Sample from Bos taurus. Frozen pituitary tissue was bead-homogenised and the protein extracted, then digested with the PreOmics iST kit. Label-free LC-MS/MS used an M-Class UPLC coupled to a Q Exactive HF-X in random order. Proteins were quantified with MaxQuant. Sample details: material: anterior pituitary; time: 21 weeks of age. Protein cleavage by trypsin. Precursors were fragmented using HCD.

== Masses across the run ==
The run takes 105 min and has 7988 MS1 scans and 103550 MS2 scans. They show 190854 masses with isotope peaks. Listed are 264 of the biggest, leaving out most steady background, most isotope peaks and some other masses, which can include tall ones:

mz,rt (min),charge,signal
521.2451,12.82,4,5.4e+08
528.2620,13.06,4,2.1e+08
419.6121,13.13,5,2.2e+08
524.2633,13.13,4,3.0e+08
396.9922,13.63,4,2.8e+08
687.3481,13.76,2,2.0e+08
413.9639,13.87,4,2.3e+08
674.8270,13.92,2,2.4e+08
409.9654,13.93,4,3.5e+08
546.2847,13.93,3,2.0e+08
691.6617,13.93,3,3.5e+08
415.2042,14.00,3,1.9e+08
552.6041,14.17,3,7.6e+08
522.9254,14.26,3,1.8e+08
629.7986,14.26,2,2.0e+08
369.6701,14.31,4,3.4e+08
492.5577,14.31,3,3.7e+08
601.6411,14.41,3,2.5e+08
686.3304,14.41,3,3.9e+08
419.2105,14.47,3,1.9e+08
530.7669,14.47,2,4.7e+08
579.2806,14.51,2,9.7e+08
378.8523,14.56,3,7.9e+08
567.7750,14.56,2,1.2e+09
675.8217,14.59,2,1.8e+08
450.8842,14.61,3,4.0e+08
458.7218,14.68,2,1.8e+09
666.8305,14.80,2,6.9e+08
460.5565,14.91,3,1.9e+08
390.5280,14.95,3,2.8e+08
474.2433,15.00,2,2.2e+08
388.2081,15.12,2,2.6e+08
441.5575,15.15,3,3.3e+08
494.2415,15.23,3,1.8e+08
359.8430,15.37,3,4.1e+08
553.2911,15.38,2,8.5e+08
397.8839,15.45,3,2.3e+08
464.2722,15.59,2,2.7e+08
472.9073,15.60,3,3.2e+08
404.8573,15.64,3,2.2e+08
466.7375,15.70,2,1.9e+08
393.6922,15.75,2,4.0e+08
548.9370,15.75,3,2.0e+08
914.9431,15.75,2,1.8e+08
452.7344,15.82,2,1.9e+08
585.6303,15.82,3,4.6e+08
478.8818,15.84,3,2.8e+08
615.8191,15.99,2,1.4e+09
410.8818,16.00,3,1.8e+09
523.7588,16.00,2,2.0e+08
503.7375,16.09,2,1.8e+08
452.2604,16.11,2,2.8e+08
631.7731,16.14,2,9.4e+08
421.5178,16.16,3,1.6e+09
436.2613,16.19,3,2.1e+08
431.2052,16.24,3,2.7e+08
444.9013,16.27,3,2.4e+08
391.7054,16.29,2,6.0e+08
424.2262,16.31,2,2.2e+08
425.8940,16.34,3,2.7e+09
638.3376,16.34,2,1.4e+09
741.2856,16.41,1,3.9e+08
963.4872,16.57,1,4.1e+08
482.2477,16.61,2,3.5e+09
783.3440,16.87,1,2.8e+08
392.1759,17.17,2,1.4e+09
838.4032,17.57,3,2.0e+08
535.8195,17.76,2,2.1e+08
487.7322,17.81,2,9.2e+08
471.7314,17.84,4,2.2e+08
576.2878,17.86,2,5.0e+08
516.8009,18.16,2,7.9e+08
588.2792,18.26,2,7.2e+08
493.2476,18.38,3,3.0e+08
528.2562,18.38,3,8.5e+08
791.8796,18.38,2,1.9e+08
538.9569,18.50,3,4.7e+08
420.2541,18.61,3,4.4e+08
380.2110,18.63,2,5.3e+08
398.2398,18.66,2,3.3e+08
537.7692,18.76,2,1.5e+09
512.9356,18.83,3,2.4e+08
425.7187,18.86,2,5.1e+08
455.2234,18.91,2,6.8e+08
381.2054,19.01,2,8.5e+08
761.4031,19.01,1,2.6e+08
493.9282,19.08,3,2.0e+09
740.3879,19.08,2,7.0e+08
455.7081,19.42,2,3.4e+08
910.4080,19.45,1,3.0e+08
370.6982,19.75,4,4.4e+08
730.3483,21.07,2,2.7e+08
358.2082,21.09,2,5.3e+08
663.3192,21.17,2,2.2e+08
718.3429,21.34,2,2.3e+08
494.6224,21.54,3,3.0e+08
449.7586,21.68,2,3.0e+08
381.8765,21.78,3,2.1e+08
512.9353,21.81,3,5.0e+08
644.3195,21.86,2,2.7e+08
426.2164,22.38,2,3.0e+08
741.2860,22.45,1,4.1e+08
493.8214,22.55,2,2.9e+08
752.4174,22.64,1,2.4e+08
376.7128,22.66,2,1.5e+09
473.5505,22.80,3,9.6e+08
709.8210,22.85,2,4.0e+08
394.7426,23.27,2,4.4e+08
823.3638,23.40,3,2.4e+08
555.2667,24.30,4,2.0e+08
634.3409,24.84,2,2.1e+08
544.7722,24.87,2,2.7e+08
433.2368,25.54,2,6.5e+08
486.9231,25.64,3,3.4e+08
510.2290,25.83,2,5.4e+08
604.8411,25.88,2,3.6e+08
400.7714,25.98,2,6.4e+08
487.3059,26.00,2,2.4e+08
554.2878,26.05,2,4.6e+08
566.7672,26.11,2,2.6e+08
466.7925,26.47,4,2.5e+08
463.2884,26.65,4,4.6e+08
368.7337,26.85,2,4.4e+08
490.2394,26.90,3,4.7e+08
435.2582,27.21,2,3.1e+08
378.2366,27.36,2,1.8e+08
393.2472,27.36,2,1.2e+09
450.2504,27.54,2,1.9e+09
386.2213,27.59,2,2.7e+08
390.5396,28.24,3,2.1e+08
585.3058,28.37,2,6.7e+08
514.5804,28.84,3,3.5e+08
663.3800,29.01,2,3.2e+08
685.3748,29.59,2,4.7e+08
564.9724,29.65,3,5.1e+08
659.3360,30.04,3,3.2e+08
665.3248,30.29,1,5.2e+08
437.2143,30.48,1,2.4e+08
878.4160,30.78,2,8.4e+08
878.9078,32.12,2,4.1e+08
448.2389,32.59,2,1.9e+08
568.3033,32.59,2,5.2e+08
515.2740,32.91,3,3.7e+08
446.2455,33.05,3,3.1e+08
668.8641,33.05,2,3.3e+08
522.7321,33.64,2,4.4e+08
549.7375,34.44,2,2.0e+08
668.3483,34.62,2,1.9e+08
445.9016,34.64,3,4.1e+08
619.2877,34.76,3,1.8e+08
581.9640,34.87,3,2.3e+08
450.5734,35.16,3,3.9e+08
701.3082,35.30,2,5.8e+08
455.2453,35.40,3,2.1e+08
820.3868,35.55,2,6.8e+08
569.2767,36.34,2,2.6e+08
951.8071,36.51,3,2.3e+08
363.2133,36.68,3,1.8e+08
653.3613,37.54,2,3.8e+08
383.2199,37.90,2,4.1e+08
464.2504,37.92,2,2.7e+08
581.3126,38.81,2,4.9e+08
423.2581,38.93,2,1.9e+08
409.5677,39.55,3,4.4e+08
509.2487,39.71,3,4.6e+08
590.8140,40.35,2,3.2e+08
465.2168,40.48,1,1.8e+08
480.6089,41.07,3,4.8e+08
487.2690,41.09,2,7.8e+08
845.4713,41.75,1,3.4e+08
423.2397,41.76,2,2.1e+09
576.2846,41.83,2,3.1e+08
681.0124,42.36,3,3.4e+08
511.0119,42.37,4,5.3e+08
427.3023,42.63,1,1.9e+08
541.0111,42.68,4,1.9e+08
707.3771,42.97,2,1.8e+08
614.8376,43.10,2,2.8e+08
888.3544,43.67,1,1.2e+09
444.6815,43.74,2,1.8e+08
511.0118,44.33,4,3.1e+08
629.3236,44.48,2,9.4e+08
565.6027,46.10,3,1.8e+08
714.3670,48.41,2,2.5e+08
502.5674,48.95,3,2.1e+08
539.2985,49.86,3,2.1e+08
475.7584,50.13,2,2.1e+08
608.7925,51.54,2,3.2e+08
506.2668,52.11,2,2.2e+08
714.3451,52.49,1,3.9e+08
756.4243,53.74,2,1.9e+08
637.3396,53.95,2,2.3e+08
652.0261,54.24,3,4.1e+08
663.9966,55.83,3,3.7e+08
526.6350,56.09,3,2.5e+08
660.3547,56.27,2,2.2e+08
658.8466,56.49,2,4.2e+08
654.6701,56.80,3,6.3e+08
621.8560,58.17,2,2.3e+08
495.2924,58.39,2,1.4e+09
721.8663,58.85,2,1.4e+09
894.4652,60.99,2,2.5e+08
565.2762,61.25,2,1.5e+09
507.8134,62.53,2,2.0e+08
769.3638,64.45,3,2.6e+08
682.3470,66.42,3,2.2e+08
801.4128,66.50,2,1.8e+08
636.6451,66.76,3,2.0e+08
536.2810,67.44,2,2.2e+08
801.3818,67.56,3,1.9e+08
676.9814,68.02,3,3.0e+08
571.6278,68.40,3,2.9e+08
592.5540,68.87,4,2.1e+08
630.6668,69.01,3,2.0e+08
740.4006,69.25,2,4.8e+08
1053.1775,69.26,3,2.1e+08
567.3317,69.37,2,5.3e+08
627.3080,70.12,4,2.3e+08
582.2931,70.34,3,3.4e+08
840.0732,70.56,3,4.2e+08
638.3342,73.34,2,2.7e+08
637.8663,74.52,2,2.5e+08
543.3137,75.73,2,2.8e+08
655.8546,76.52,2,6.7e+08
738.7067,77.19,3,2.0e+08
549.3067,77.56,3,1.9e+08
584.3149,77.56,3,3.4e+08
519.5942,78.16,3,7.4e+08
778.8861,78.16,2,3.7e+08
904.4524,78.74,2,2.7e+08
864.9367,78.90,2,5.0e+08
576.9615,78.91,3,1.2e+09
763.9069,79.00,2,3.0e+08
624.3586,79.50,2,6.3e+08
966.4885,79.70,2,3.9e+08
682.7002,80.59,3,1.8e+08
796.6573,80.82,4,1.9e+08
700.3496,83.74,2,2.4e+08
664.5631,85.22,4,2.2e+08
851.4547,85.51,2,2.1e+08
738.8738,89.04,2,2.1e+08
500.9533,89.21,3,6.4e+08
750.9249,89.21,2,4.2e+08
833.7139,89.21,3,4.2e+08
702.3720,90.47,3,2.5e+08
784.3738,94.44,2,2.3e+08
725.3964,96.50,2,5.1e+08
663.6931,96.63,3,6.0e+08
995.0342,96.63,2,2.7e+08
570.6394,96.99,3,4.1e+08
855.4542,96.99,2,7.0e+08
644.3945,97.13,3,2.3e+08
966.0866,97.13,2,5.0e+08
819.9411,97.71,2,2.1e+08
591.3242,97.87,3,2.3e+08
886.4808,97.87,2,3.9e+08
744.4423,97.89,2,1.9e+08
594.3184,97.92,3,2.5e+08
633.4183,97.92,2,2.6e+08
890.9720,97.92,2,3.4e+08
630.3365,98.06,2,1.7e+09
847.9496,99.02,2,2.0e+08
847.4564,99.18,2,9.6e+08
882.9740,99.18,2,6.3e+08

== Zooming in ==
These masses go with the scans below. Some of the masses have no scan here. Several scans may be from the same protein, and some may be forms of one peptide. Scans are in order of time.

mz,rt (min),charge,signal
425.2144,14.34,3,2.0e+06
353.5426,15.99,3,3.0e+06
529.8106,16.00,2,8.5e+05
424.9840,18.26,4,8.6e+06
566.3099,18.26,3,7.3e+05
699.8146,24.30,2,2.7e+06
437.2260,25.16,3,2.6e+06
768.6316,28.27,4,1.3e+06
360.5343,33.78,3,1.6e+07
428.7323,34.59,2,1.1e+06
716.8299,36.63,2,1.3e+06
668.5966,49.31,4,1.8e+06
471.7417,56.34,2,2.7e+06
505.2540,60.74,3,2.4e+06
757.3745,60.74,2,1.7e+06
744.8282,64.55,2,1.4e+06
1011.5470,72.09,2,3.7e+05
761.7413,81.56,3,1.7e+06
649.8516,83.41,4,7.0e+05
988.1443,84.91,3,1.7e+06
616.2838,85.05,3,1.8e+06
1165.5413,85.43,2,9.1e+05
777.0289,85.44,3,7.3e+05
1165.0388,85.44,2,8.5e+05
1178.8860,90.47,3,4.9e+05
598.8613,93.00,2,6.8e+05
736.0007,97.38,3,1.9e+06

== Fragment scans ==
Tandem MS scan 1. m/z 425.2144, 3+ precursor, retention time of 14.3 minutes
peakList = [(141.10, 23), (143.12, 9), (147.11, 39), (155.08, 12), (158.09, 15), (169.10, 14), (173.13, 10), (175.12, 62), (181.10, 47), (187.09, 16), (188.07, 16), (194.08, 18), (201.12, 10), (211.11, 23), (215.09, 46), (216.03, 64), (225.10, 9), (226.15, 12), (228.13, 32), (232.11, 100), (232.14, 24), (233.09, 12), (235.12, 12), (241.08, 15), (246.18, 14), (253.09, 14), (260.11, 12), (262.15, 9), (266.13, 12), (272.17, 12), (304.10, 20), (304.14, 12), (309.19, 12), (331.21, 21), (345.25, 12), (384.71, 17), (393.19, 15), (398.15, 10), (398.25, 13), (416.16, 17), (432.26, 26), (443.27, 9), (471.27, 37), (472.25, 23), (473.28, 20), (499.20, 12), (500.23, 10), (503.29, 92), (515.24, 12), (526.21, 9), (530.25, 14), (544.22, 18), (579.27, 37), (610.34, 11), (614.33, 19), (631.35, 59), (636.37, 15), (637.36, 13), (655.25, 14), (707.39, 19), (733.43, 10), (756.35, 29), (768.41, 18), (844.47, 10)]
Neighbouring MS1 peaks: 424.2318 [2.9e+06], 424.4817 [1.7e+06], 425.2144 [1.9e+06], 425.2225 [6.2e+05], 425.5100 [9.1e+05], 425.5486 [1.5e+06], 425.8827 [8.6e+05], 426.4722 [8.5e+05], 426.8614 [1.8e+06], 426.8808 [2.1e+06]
Assignments: 158.09 (y_1-NH3), 175.12 (y_1), 211.11 (b_2-NH3), 228.13 (b_2), 232.14 (y_2), 331.21 (y_3), 384.71 (y_7++), 416.16 (int(YDH)), 432.26 (y_4), 503.29 (y_5), 515.24 (y_9-NH3++), 544.22 (int(QYDH)), 579.27 (y_10-NH3++), 614.33 (y_6-NH3), 631.35 (y_6), 768.41 (y_7)
Top candidate: VQYDHQATVGR [very strong]
From: SEC14-like 4 (S. cerevisiae) (SEC14L4, Q0P5D4)

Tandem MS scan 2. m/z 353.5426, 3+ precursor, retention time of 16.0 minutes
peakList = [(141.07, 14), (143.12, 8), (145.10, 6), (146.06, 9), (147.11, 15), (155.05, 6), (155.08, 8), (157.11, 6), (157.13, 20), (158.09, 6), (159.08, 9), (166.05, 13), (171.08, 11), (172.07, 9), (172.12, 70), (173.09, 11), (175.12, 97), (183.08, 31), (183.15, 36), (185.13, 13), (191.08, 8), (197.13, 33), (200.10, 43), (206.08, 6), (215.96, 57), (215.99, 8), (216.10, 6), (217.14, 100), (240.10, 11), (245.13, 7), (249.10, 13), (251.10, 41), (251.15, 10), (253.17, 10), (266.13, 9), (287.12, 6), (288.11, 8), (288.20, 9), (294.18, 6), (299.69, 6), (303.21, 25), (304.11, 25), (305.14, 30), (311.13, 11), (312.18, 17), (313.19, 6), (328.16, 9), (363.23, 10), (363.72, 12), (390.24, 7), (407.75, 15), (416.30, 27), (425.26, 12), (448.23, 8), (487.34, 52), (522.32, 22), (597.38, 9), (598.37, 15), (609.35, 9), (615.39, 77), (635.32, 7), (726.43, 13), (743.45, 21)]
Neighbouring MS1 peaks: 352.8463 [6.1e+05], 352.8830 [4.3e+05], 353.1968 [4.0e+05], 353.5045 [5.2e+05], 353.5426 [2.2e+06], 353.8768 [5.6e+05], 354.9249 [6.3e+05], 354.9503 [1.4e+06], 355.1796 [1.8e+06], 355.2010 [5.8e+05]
Assignments: 157.11 (y_1-H2O), 158.09 (y_1-NH3), 175.12 (y_1), 217.14 (a_2), 245.13 (b_2), 299.69 (y_5-NH3++), 303.21 (y_2), 328.16 (int(AQQ)), 363.72 (y_6-NH3++), 407.75 (y_7++), 416.30 (y_3), 487.34 (y_4), 598.37 (y_5-NH3), 615.39 (y_5), 726.43 (y_6-NH3), 743.45 (y_6)
Top candidate: MLAQQAIKR [very strong]
From: Dolichyl-diphosphooligosaccharide--protein glycosyltransferase subunit 2 (RPN2, Q3SZI6)

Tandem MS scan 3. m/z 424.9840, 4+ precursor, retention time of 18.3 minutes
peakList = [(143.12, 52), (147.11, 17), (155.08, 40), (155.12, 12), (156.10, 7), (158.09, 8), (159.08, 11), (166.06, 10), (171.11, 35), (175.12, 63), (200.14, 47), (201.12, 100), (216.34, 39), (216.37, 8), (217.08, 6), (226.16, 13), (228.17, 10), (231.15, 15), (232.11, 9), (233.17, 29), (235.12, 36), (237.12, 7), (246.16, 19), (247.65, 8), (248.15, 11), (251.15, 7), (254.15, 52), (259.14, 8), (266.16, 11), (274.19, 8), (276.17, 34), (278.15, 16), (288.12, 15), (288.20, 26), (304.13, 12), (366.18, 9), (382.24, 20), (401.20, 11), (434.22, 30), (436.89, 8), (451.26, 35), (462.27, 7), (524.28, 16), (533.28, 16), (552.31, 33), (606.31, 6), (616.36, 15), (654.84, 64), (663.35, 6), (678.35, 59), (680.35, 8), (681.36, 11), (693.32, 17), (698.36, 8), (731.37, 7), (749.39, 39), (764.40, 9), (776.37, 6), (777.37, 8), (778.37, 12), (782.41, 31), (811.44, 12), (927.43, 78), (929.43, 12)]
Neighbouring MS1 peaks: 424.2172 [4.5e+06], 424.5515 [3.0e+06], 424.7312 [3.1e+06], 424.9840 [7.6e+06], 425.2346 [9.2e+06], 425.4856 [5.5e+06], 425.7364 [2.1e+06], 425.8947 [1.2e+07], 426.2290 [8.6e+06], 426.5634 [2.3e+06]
Assignments: 158.09 (y_1-NH3), 175.12 (y_1), 233.17 (a_2), 254.15 (int(PGV)), 274.19 (y_2), 382.24 (int(KPGV)), 434.22 (y_3), 436.89 (y_11+++), 533.28 (y_4), 606.31 (y_10++), 616.36 (int(PGVKPH)), 654.84 (y_11++), 693.32 (y_5), 927.43 (y_7)
Top candidate: LFKPGVKPHC[Carbamidomethyl]VC[Carbamidomethyl]VR [very strong]
From: Membrane-associated progesterone receptor component 1 (CYB5D2, E1BLU0)
Likely co-fragmented peptide: DLHKTETYLR (3+), giving 288.20 (y_2), 366.18 (b_3), 451.26 (y_3), 552.31 (y_4), 681.36 (y_5), 782.41 (y_6)

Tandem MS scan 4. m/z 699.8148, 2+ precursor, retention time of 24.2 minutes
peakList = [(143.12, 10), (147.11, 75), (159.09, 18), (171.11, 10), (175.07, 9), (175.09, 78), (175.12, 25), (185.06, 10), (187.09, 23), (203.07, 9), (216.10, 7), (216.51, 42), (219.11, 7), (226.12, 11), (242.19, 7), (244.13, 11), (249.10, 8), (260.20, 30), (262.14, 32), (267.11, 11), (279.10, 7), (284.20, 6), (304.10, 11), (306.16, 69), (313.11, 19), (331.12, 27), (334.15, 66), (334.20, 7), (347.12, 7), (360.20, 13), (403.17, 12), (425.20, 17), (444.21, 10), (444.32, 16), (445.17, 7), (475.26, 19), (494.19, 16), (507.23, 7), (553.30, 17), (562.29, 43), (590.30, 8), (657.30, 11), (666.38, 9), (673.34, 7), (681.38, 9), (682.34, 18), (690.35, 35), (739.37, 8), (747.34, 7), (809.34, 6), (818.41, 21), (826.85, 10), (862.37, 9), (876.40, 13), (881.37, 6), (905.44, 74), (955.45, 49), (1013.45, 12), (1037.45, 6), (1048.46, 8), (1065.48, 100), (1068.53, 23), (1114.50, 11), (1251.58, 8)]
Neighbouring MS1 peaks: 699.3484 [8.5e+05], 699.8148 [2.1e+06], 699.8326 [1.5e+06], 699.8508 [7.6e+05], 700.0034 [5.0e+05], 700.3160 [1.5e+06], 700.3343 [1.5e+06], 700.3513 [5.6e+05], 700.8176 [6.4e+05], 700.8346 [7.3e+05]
Assignments: 159.09 (imm. W), 175.12 (y_1), 226.12 (int(GVS-H2O)), 244.13 (int(GVS)), 306.16 (a_2), 334.15 (b_2), 475.26 (y_5), 494.19 (b_3), 562.29 (y_6), 690.35 (y_7), 818.41 (y_8), 905.44 (y_9), 1065.48 (y_10)
Top candidate: FWC[Carbamidomethyl]SQQSGGVSR [very strong]
From: Membrane-associated progesterone receptor component 1 (CYB5D2, E1BLU0)
Likely co-fragmented peptide: DSQIC[Carbamidomethyl]ELKYDK (2+), giving 147.11 (y_1), 203.07 (b_2), 262.14 (y_2), 331.12 (b_3), 425.20 (y_3), 444.21 (b_4), 553.30 (y_4), 666.38 (y_5), 955.45 (y_7)

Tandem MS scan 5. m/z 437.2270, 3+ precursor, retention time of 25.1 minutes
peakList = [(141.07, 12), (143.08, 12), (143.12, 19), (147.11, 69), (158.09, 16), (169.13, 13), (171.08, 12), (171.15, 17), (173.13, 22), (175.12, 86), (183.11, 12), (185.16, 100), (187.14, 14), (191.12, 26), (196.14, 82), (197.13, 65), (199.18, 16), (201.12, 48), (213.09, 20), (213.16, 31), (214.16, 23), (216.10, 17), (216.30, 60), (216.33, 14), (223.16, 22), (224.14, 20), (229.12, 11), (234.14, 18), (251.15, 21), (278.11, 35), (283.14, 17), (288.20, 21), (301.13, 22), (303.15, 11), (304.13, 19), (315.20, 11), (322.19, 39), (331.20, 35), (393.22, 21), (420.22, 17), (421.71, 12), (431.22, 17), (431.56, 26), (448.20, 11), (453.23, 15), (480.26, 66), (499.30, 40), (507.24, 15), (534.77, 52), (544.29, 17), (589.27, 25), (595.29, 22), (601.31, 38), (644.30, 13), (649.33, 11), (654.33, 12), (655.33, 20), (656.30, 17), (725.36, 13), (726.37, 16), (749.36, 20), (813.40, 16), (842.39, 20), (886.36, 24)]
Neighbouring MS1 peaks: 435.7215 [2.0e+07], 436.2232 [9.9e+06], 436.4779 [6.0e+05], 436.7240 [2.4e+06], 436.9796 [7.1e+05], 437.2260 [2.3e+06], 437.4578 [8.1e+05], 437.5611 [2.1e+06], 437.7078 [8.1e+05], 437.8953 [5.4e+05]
Assignments: 158.09 (y_1-NH3), 175.12 (y_1), 214.16 (a_2), 224.14 (b_2-H2O), 322.19 (y_2), 393.22 (y_3), 431.22 (precursor-H2O+++), 431.56 (precursor-NH3+++), 453.23 (y_8++), 480.26 (y_4), 534.77 (y_9++), 544.29 (b_4-NH3), 595.29 (y_5), 601.31 (b_5-NH3), 655.33 (precursor++), 749.36 (y_7), 813.40 (b_7-NH3)
Top candidate: QIYRGPDSAFR [very strong]
From: Fibronectin type-III domain-containing protein 3A (FNDC3A, A0A3Q1LW57)

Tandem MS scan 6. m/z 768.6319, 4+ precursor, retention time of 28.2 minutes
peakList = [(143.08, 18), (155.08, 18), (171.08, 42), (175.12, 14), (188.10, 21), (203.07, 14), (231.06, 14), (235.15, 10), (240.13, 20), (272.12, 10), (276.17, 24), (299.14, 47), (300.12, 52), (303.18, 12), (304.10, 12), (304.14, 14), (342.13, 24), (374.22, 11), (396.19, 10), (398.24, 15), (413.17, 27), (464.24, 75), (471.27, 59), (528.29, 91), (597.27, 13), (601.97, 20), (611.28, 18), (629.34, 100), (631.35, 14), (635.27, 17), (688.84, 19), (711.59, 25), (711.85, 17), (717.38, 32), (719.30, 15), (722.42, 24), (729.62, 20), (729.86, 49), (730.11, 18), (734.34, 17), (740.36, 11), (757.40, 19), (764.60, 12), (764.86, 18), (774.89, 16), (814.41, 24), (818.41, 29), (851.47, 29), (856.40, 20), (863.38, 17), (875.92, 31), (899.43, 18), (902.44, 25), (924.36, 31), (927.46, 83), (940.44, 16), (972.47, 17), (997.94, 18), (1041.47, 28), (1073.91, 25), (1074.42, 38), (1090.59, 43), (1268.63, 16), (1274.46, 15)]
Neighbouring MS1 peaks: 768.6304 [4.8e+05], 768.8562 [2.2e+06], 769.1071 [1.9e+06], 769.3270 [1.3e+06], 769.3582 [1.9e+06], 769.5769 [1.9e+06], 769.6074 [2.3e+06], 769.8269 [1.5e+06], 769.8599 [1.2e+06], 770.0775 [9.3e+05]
Assignments: none made
Top candidate: unassigned

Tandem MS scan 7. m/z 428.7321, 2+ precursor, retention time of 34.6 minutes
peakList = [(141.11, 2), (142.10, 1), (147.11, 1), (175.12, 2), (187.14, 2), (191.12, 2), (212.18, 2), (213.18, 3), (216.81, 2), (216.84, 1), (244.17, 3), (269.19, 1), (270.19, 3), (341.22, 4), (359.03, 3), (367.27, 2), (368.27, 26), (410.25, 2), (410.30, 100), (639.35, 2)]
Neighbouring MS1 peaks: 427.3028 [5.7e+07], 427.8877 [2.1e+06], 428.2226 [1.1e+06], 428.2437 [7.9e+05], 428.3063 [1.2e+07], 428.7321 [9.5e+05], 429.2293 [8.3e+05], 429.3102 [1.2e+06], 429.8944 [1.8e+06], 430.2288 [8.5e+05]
Assignments: 147.11 (y_1), 187.14 (a_2), 244.17 (y_2), 341.22 (y_3)
Top candidate: ITWDPPK [strong]
From: Fibronectin type-III domain-containing protein 3A (FNDC3A, A0A3Q1LW57)

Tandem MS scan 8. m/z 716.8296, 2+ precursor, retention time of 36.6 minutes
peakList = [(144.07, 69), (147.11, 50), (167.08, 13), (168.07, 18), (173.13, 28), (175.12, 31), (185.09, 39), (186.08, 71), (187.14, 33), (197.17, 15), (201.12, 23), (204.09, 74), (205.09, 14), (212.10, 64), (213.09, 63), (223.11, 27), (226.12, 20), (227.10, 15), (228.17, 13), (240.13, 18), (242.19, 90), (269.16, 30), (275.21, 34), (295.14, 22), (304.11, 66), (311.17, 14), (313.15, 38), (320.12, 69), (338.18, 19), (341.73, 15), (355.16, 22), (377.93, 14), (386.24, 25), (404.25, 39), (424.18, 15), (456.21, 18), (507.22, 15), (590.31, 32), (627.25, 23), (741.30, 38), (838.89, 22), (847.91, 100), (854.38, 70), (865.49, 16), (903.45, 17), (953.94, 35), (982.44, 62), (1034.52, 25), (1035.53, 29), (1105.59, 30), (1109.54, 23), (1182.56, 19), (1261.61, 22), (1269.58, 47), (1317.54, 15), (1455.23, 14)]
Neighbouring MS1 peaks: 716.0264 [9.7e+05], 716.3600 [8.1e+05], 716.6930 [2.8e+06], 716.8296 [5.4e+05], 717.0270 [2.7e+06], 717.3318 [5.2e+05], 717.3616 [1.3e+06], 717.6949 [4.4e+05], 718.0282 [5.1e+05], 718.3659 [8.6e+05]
Assignments: 175.12 (y_1), 223.11 (a_2), 320.12 (b_3-H2O), 338.18 (y_2), 627.25 (y_4), 741.30 (y_5), 854.38 (y_6), 982.44 (y_7), 1182.56 (y_9), 1269.58 (y_10)
Top candidate: YSSLQLNC[Carbamidomethyl]EYR [very strong]
From: Fibronectin type-III domain-containing protein 3A (FNDC3A, A0A3Q1LW57)

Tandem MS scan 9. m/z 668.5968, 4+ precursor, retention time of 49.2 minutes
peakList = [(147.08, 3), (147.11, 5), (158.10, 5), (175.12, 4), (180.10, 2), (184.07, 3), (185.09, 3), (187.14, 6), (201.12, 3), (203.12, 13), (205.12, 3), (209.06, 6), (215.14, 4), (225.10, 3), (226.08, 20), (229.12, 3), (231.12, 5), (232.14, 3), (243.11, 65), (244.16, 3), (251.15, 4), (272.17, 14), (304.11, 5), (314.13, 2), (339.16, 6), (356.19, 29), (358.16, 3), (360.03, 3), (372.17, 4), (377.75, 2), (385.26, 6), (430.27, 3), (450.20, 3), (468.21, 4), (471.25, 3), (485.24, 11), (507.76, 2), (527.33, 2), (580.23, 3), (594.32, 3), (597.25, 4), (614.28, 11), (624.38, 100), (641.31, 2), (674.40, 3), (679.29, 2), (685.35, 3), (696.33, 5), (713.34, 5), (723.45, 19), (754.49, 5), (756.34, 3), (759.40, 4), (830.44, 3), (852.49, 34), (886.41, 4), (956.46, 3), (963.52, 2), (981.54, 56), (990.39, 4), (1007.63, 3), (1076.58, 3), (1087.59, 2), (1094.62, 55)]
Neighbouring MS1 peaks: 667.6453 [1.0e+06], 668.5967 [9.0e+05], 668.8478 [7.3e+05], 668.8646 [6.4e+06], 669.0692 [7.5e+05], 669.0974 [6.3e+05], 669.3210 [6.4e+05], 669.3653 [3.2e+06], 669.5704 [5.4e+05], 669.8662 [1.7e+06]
Assignments: 147.08 (a_2), 147.11 (y_1), 377.75 (y_7++), 430.27 (y_4), 674.40 (y_13++), 754.49 (y_7), 1007.63 (y_10)
Top candidate: SSPSEVVEFTTC[Carbamidomethyl]PDKPGVPVKPSVK [weak]
From: Fibronectin type-III domain-containing protein 3A (FNDC3A, A0A3Q1LW57), if the peptide is right
Likely co-fragmented peptide: NQLEEVPAALPR (2+), giving 175.12 (y_1), 243.11 (b_2), 272.17 (y_2), 356.19 (b_3), 385.26 (y_3), 485.24 (b_4), 527.33 (y_5), 614.28 (b_5), 624.38 (y_6), 723.45 (y_7), 852.49 (y_8), 981.54 (y_9), 1094.62 (y_10)

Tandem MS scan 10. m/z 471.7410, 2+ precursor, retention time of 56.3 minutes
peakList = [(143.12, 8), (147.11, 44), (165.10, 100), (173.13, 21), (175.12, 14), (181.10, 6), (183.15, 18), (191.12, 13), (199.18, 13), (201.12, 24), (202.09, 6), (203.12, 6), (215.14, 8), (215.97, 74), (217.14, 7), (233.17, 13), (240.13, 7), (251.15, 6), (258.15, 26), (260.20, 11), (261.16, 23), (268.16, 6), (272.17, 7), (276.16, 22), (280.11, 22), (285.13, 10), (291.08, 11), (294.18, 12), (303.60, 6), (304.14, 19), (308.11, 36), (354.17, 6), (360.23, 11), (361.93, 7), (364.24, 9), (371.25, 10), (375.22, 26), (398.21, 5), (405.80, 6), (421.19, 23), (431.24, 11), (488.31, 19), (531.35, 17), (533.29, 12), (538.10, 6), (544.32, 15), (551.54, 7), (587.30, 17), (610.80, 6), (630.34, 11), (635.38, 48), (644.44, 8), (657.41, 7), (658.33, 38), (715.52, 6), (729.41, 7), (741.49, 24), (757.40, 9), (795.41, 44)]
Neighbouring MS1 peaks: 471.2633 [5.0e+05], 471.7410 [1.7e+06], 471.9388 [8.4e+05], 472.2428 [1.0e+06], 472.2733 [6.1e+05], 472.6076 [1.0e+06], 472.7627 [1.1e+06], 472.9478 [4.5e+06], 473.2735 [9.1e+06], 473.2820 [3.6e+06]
Assignments: 147.11 (y_1), 258.15 (y_2-H2O), 276.16 (y_2), 280.11 (a_2), 308.11 (b_2), 360.23 (int(FLV)), 375.22 (y_3), 421.19 (int(C[Carbamidomethyl]FL)), 488.31 (y_4), 635.38 (y_5), 795.41 (y_6)
Top candidate: FC[Carbamidomethyl]FLVEK [very strong]
From: BAR/IMD domain-containing adapter protein 2 (BAIAP2, Q5EAD0)
Likely co-fragmented peptide: MREVAAVLLHFK (3+), giving 294.18 (y_2), 431.24 (y_3), 544.32 (y_4), 587.30 (b_5), 657.41 (y_5), 658.33 (b_6), 757.40 (b_7)

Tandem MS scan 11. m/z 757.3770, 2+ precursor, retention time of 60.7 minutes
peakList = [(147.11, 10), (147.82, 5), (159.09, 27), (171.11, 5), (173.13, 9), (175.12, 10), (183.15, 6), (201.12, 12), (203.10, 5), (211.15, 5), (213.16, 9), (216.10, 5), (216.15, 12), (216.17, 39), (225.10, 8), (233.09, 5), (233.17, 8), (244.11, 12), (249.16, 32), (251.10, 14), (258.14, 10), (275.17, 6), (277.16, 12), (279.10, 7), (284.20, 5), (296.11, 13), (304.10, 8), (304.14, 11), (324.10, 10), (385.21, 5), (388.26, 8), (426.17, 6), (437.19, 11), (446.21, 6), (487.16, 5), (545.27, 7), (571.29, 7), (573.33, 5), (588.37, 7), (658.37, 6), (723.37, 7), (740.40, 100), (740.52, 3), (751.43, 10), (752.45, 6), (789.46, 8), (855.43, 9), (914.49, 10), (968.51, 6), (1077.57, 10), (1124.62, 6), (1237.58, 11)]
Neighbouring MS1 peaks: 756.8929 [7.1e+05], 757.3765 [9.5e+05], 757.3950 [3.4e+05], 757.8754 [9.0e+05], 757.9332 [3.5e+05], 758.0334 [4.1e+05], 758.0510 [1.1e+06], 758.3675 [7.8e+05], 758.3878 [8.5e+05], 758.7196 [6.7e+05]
Assignments: 147.11 (y_1), 249.16 (a_2), 258.14 (y_2-NH3), 275.17 (y_2), 277.16 (b_2), 388.26 (y_3), 437.19 (b_3), 487.16 (int(YC[Carbamidomethyl]Y)), 588.37 (y_5), 751.43 (y_6), 914.49 (y_7), 1077.57 (y_8), 1237.58 (y_9)
Top candidate: LYC[Carbamidomethyl]YYYTVLQK [very strong]
From: Protein O-glucosyltransferase 3 (POGLUT3, A0A3Q1MGM6)

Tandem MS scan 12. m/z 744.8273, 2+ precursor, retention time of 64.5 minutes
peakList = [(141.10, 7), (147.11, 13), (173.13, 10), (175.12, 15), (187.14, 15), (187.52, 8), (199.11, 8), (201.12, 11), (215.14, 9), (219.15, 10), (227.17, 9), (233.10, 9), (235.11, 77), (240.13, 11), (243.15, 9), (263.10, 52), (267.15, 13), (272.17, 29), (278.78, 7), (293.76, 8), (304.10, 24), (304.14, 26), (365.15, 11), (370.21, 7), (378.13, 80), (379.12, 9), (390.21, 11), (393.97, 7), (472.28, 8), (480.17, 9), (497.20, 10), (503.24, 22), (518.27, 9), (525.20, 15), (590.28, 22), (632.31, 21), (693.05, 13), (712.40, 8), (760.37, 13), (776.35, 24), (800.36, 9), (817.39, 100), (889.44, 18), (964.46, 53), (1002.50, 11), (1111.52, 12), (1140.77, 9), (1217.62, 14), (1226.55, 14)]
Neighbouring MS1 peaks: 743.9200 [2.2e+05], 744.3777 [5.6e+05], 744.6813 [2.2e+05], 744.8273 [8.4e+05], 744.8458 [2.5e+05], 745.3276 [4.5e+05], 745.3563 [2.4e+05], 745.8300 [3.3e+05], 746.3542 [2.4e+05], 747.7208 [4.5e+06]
Assignments: 175.12 (y_1), 235.11 (a_2), 263.10 (b_2), 378.13 (b_3), 390.21 (y_3), 497.20 (a_4), 518.27 (y_4), 525.20 (b_4), 632.31 (y_5), 760.37 (y_6), 800.36 (y_7-NH3), 817.39 (y_7), 964.46 (y_8), 1111.52 (y_9), 1226.55 (y_10)
Top candidate: DFDFFGQNQNTR [very strong]
From: DnaJ homolog subfamily B member 9 (DNAJB9, G3MZ88)

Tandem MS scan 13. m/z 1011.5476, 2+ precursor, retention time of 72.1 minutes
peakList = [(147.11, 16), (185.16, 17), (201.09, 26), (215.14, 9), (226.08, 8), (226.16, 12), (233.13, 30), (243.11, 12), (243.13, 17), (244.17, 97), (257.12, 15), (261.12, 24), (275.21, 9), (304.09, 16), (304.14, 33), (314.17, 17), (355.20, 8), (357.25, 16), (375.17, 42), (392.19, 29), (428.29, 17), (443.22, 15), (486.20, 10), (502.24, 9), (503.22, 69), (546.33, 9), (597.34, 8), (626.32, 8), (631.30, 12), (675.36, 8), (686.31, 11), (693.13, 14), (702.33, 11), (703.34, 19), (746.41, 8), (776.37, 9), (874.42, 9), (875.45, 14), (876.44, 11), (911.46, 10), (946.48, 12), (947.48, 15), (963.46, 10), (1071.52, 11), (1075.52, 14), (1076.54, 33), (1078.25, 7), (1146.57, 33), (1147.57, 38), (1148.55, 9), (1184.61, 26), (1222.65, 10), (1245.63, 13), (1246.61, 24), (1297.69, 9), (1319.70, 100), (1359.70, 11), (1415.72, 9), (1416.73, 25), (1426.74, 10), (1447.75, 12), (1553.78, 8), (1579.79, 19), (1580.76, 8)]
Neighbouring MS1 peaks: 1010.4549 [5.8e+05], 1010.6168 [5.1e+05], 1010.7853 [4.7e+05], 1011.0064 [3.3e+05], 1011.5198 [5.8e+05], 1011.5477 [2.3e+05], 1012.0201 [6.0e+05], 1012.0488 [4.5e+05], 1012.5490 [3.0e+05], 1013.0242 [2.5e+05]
Assignments: none made
Top candidate: unidentified
Seems to contain ions of: AELEYGLVAEAEAEAAEKK (2+), giving 147.11 (y_1), 201.09 (b_2), 275.21 (y_2), 314.17 (b_3), 443.22 (b_4), 546.33 (y_5), 746.41 (y_7), 875.45 (b_8), 1075.52 (y_10), 1146.57 (b_11), 1245.63 (y_12)

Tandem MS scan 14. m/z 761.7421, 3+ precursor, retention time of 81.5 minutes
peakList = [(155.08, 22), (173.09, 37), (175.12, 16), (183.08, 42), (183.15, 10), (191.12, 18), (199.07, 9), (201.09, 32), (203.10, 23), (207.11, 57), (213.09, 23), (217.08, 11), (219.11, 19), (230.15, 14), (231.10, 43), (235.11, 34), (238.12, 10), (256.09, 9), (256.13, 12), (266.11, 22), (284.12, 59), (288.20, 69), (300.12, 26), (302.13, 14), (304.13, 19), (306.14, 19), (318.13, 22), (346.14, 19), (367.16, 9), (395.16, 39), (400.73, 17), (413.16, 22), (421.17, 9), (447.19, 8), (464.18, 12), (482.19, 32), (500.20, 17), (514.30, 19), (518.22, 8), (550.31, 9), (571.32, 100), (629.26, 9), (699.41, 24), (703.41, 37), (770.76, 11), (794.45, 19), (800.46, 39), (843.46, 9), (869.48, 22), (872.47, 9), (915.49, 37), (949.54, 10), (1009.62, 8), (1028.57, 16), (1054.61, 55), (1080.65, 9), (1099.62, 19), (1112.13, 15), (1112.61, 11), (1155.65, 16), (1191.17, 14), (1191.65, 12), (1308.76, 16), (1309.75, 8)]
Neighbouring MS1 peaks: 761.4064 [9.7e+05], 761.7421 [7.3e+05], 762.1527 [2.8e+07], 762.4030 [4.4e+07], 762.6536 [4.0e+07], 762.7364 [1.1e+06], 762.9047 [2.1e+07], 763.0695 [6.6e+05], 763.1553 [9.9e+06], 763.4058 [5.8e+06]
Assignments: 175.12 (y_1), 872.47 (y_17++), 915.49 (y_9-NH3)
Top candidate: WGAGPAAPTRDLSAVLSARSSGR [very weak]; LGRRVDTAVMVFDM[Oxidation]EGLSLR via the M+2 peak [very weak]
More than one peptide fits the precursor and some of the fragments.

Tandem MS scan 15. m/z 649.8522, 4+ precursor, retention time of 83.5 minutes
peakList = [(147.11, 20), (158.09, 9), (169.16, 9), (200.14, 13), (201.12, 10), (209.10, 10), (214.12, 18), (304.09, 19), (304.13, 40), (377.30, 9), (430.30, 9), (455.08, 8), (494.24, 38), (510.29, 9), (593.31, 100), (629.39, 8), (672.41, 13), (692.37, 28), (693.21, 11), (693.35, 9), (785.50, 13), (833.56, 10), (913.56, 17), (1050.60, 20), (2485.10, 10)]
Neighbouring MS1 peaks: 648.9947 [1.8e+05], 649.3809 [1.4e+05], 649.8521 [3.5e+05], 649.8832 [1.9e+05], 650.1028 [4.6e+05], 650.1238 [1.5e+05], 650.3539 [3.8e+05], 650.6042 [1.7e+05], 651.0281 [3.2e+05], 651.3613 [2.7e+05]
Assignments: 147.11 (y_1), 209.10 (b_2), 214.12 (int(VN)), 430.30 (y_4), 494.24 (b_5), 593.31 (b_6), 629.39 (y_6), 692.37 (b_7), 1050.60 (y_11)
Top candidate: HAVDAVVNAANEELLHGGGLAQALVK [strong]
From: Poly(ADP-ribose) polymerase family member 9 (PARP9, F6R6Y8)

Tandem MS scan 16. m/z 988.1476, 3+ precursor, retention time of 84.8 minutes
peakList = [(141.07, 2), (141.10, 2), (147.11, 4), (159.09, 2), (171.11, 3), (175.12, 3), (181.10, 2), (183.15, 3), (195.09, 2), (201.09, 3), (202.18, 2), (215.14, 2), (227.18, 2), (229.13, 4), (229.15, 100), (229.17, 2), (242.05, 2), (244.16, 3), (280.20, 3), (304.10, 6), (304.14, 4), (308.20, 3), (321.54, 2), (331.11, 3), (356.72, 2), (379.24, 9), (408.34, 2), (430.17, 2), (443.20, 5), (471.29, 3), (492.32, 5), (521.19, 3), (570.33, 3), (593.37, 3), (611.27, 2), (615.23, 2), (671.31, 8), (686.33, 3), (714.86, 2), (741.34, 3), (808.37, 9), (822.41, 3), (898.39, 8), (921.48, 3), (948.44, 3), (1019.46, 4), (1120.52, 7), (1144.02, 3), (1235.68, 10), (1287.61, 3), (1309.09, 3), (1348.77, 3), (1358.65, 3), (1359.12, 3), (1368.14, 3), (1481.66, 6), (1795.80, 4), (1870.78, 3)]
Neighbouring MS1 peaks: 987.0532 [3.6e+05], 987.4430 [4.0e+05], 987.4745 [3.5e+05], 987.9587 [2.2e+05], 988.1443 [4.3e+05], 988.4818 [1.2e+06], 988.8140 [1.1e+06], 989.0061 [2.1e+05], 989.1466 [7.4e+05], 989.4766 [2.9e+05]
Assignments: 171.11 (int(LG)), 215.14 (int(IT)), 229.15 (y_2), 308.20 (int(PPL)), 379.24 (int(PPLA)), 443.20 (b_4), 492.32 (int(PPLAI)), 671.31 (b_6), 741.34 (b_13++), 808.37 (b_7), 898.39 (b_16++), 1019.46 (b_9), 1309.09 (b_24-H2O++), 1359.12 (b_25-NH3++), 1481.66 (b_13), 1795.80 (b_16)
Top candidate: NRGDLDHPNLGEYPGC[Carbamidomethyl]PPLAITC[Carbamidomethyl]SVPL [strong]
From: Membrane-associated progesterone receptor component 1 (CYB5D2, E1BLU0)

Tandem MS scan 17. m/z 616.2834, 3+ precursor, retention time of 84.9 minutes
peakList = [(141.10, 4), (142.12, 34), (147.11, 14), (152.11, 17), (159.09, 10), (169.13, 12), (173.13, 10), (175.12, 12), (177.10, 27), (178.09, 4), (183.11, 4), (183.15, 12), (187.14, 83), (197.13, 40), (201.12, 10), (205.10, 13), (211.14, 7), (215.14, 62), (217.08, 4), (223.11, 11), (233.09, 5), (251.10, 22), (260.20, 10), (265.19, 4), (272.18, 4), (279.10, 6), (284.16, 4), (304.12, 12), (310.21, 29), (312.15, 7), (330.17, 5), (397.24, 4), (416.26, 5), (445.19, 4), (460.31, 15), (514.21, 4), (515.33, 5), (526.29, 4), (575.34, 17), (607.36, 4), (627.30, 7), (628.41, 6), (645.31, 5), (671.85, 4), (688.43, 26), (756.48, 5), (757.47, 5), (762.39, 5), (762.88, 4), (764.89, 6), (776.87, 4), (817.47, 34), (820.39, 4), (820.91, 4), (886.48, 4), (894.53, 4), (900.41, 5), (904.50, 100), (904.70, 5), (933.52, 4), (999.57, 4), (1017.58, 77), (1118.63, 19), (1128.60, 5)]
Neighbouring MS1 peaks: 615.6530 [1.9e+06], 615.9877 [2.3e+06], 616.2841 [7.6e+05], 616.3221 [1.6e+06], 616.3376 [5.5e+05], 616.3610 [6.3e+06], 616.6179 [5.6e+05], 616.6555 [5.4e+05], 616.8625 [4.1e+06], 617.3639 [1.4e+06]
Assignments: none made
Top candidate: unidentified

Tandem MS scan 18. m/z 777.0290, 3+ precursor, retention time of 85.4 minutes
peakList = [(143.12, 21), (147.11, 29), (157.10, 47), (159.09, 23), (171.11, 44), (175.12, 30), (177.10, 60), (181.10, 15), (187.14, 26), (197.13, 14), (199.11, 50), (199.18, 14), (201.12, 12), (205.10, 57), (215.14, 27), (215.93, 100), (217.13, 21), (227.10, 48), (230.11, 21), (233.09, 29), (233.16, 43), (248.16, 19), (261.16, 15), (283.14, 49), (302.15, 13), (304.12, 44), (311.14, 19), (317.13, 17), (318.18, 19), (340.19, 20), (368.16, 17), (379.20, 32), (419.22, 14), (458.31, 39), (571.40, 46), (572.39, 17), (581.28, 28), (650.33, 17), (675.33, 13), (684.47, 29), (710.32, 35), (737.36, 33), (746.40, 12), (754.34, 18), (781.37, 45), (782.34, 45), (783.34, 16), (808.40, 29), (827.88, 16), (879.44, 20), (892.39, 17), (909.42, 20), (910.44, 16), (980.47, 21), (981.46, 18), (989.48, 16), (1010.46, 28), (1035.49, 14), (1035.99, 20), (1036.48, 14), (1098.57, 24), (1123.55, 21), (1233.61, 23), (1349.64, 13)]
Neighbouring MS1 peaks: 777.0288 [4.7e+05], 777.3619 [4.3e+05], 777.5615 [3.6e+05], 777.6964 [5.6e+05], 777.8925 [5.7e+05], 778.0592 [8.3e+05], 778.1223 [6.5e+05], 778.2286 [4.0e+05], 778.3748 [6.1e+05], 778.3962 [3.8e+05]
Assignments: 147.11 (y_1), 181.10 (y_3-H2O++), 248.16 (y_2), 283.14 (a_2), 311.14 (b_2), 340.19 (int(PEL)), 368.16 (b_3), 379.20 (y_3), 581.28 (y_5), 675.33 (y_12++), 710.32 (y_6), 754.34 (a_7), 781.37 (y_7), 782.34 (b_7), 892.39 (y_8-NH3), 909.42 (y_8), 981.46 (y_18++), 1010.46 (y_9), 1123.55 (y_10), 1349.64 (y_12)
Top candidate: FYGEDGLPTPELTQAEAMMTK [very strong]
From: Membrane-associated progesterone receptor component 1 (CYB5D2, E1BLU0)

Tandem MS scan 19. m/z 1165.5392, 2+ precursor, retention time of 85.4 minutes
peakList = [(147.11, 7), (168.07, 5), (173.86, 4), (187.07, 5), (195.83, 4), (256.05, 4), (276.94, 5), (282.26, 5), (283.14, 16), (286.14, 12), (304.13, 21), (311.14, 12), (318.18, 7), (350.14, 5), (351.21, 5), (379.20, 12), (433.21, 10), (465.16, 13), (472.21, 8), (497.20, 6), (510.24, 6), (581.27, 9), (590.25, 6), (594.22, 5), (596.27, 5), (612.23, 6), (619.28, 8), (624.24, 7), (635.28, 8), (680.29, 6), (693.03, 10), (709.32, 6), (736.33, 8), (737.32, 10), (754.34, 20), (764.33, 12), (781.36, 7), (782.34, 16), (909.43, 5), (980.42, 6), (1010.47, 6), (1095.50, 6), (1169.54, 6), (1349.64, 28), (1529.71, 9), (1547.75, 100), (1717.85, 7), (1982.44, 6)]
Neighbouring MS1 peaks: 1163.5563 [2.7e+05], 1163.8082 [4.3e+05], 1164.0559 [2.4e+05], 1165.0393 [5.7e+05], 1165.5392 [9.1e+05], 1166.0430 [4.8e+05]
Assignments: 147.11 (y_1), 187.07 (int(GE)), 283.14 (a_2), 286.14 (int(DGL)), 311.14 (b_2), 350.14 (int(YGE)), 379.20 (y_3), 465.16 (int(YGED)), 497.20 (b_4), 510.24 (y_4), 581.27 (y_5), 594.22 (b_5-H2O), 612.23 (b_5), 754.34 (a_7), 764.33 (b_7-H2O), 781.36 (y_7), 782.34 (b_7), 1010.47 (y_9), 1349.64 (y_12), 1547.75 (y_14), 1717.85 (y_16)
Top candidate: FYGEDGLPTPELTQAEAMMTK via the M+1 peak [very strong]
From: Membrane-associated progesterone receptor component 1 (CYB5D2, E1BLU0)

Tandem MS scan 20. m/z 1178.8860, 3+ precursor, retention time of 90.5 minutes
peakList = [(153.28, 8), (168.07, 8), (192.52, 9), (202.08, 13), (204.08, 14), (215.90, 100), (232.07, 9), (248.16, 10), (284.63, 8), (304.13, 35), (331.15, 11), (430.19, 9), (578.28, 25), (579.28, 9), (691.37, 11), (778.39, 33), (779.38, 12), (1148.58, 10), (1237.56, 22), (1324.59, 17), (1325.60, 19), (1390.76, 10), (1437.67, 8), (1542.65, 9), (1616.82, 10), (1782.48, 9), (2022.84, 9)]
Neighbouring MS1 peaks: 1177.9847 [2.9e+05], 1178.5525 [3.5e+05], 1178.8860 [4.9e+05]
Assignments: 202.08 (b_2), 248.16 (y_2), 430.19 (b_4), 578.28 (y_5), 691.37 (y_6), 778.39 (y_7), 1237.56 (y_11), 1324.59 (y_12), 1325.60 (y_12 isotope), 1437.67 (y_13)
Top candidate: SNLDPSNVDSLFYAAQSSQALSGC[Carbamidomethyl]EISISNETK via the M+2 peak [strong]
From: Dolichyl-diphosphooligosaccharide--protein glycosyltransferase subunit 2 (RPN2, Q3SZI6)

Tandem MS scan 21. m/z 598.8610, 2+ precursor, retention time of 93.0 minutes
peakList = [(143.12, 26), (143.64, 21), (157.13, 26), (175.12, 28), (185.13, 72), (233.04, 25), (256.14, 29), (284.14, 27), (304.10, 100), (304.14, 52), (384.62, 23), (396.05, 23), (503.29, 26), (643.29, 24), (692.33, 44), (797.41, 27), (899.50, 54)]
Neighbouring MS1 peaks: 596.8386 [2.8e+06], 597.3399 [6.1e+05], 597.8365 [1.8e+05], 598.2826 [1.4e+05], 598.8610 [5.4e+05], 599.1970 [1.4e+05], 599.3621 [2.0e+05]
Assignments: 157.13 (a_2), 175.12 (y_1), 185.13 (b_2), 503.29 (y_4), 899.50 (y_7)
Top candidate: ALLPWLLSQR [strong]
From: tRNA (uracil-5-)-methyltransferase homolog A (TRMT2A, E1BMX2)

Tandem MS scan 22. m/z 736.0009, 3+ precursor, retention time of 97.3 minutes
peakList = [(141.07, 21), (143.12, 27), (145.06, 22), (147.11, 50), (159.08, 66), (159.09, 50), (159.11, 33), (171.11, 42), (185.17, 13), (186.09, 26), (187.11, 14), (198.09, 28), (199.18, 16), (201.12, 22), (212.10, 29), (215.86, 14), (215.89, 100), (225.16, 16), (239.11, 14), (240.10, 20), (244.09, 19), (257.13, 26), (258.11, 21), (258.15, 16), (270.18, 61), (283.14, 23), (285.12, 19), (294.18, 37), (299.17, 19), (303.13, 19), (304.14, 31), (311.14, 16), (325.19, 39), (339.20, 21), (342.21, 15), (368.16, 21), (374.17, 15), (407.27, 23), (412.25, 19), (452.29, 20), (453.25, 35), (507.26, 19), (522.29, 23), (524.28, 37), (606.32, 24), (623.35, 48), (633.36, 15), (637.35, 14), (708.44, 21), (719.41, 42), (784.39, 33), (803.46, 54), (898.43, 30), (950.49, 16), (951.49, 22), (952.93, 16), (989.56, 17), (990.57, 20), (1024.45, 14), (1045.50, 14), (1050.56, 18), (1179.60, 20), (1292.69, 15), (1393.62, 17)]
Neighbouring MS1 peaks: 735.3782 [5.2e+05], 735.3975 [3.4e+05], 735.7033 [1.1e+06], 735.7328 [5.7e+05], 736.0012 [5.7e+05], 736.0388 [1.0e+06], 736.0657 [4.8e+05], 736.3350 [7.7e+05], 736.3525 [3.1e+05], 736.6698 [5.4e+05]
Assignments: 141.07 (b_2-H2O), 147.11 (y_1), 159.08 (b_2), 198.09 (b_3-H2O), 285.12 (b_4-H2O), 294.18 (y_2), 303.13 (b_4), 374.17 (int(PFE)), 407.27 (y_3), 522.29 (y_4), 784.39 (y_6), 898.43 (y_7), 1045.50 (y_8)
Top candidate: ASGSPFEHSFNFNFDDLFK [very strong]
From: DnaJ homolog subfamily B member 9 (DNAJB9, G3MZ88)

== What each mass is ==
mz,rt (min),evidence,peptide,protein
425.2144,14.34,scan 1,VQYDHQATVGR,SEC14L4
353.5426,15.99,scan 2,MLAQQAIKR,RPN2
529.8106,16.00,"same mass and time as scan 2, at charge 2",MLAQQAIKR,RPN2
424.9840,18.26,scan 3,LFKPGVKPHC[Carbamidomethyl]VC[Carbamidomethyl]VR,CYB5D2
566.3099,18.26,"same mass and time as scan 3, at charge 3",LFKPGVKPHC[Carbamidomethyl]VC[Carbamidomethyl]VR,CYB5D2
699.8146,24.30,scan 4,FWC[Carbamidomethyl]SQQSGGVSR,CYB5D2
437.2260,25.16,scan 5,QIYRGPDSAFR,FNDC3A
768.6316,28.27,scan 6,unlabelled,-
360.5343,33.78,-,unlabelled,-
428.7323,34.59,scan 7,ITWDPPK,FNDC3A
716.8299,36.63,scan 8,YSSLQLNC[Carbamidomethyl]EYR,FNDC3A
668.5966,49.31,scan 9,SSPSEVVEFTTC[Carbamidomethyl]PDKPGVPVKPSVK (uncertain),"FNDC3A, if the peptide is right"
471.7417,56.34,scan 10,FC[Carbamidomethyl]FLVEK,BAIAP2
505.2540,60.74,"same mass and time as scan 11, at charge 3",LYC[Carbamidomethyl]YYYTVLQK,POGLUT3
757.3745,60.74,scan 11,LYC[Carbamidomethyl]YYYTVLQK,POGLUT3
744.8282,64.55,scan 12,DFDFFGQNQNTR,DNAJB9
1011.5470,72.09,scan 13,unlabelled,-
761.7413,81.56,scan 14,WGAGPAAPTRDLSAVLSARSSGR (only a guess),-
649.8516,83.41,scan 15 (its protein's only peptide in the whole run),HAVDAVVNAANEELLHGGGLAQALVK,PARP9 (rests on one peptide)
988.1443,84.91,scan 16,NRGDLDHPNLGEYPGC[Carbamidomethyl]PPLAITC[Carbamidomethyl]SVPL,CYB5D2
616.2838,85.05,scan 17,unlabelled,-
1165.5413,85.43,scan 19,FYGEDGLPTPELTQAEAMMTK via the M+1 peak,CYB5D2
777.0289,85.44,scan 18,FYGEDGLPTPELTQAEAMMTK,CYB5D2
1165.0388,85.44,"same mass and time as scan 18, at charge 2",FYGEDGLPTPELTQAEAMMTK,CYB5D2
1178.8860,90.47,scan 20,SNLDPSNVDSLFYAAQSSQALSGC[Carbamidomethyl]EISISNETK via the M+2 peak,RPN2
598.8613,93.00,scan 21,ALLPWLLSQR,TRMT2A
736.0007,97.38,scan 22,ASGSPFEHSFNFNFDDLFK,DNAJB9

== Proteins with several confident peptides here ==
- Scans 2 and 20: 2 peptides of Dolichyl-diphosphooligosaccharide--protein glycosyltransferase subunit 2 (RPN2, Q3SZI6). These scans cover residues 77-109 and 620-628 of its 631 residues.
- Scans 3, 4, 16, 18 and 19: 4 peptides of Membrane-associated progesterone receptor component 1 (CYB5D2, E1BLU0). These scans cover residues 137-157, 187-198, 207-220 and 237-263 of its 263 residues.
- Scans 5, 7 and 8: 3 peptides of Fibronectin type-III domain-containing protein 3A (FNDC3A, A0A3Q1LW57). These scans cover residues 645-651 and 1156-1177 of its 1260 residues. Scan 9 may belong here too.
- Scans 12 and 22: 2 peptides of DnaJ homolog subfamily B member 9 (DNAJB9, G3MZ88). These scans cover residues 102-132 of its 223 residues.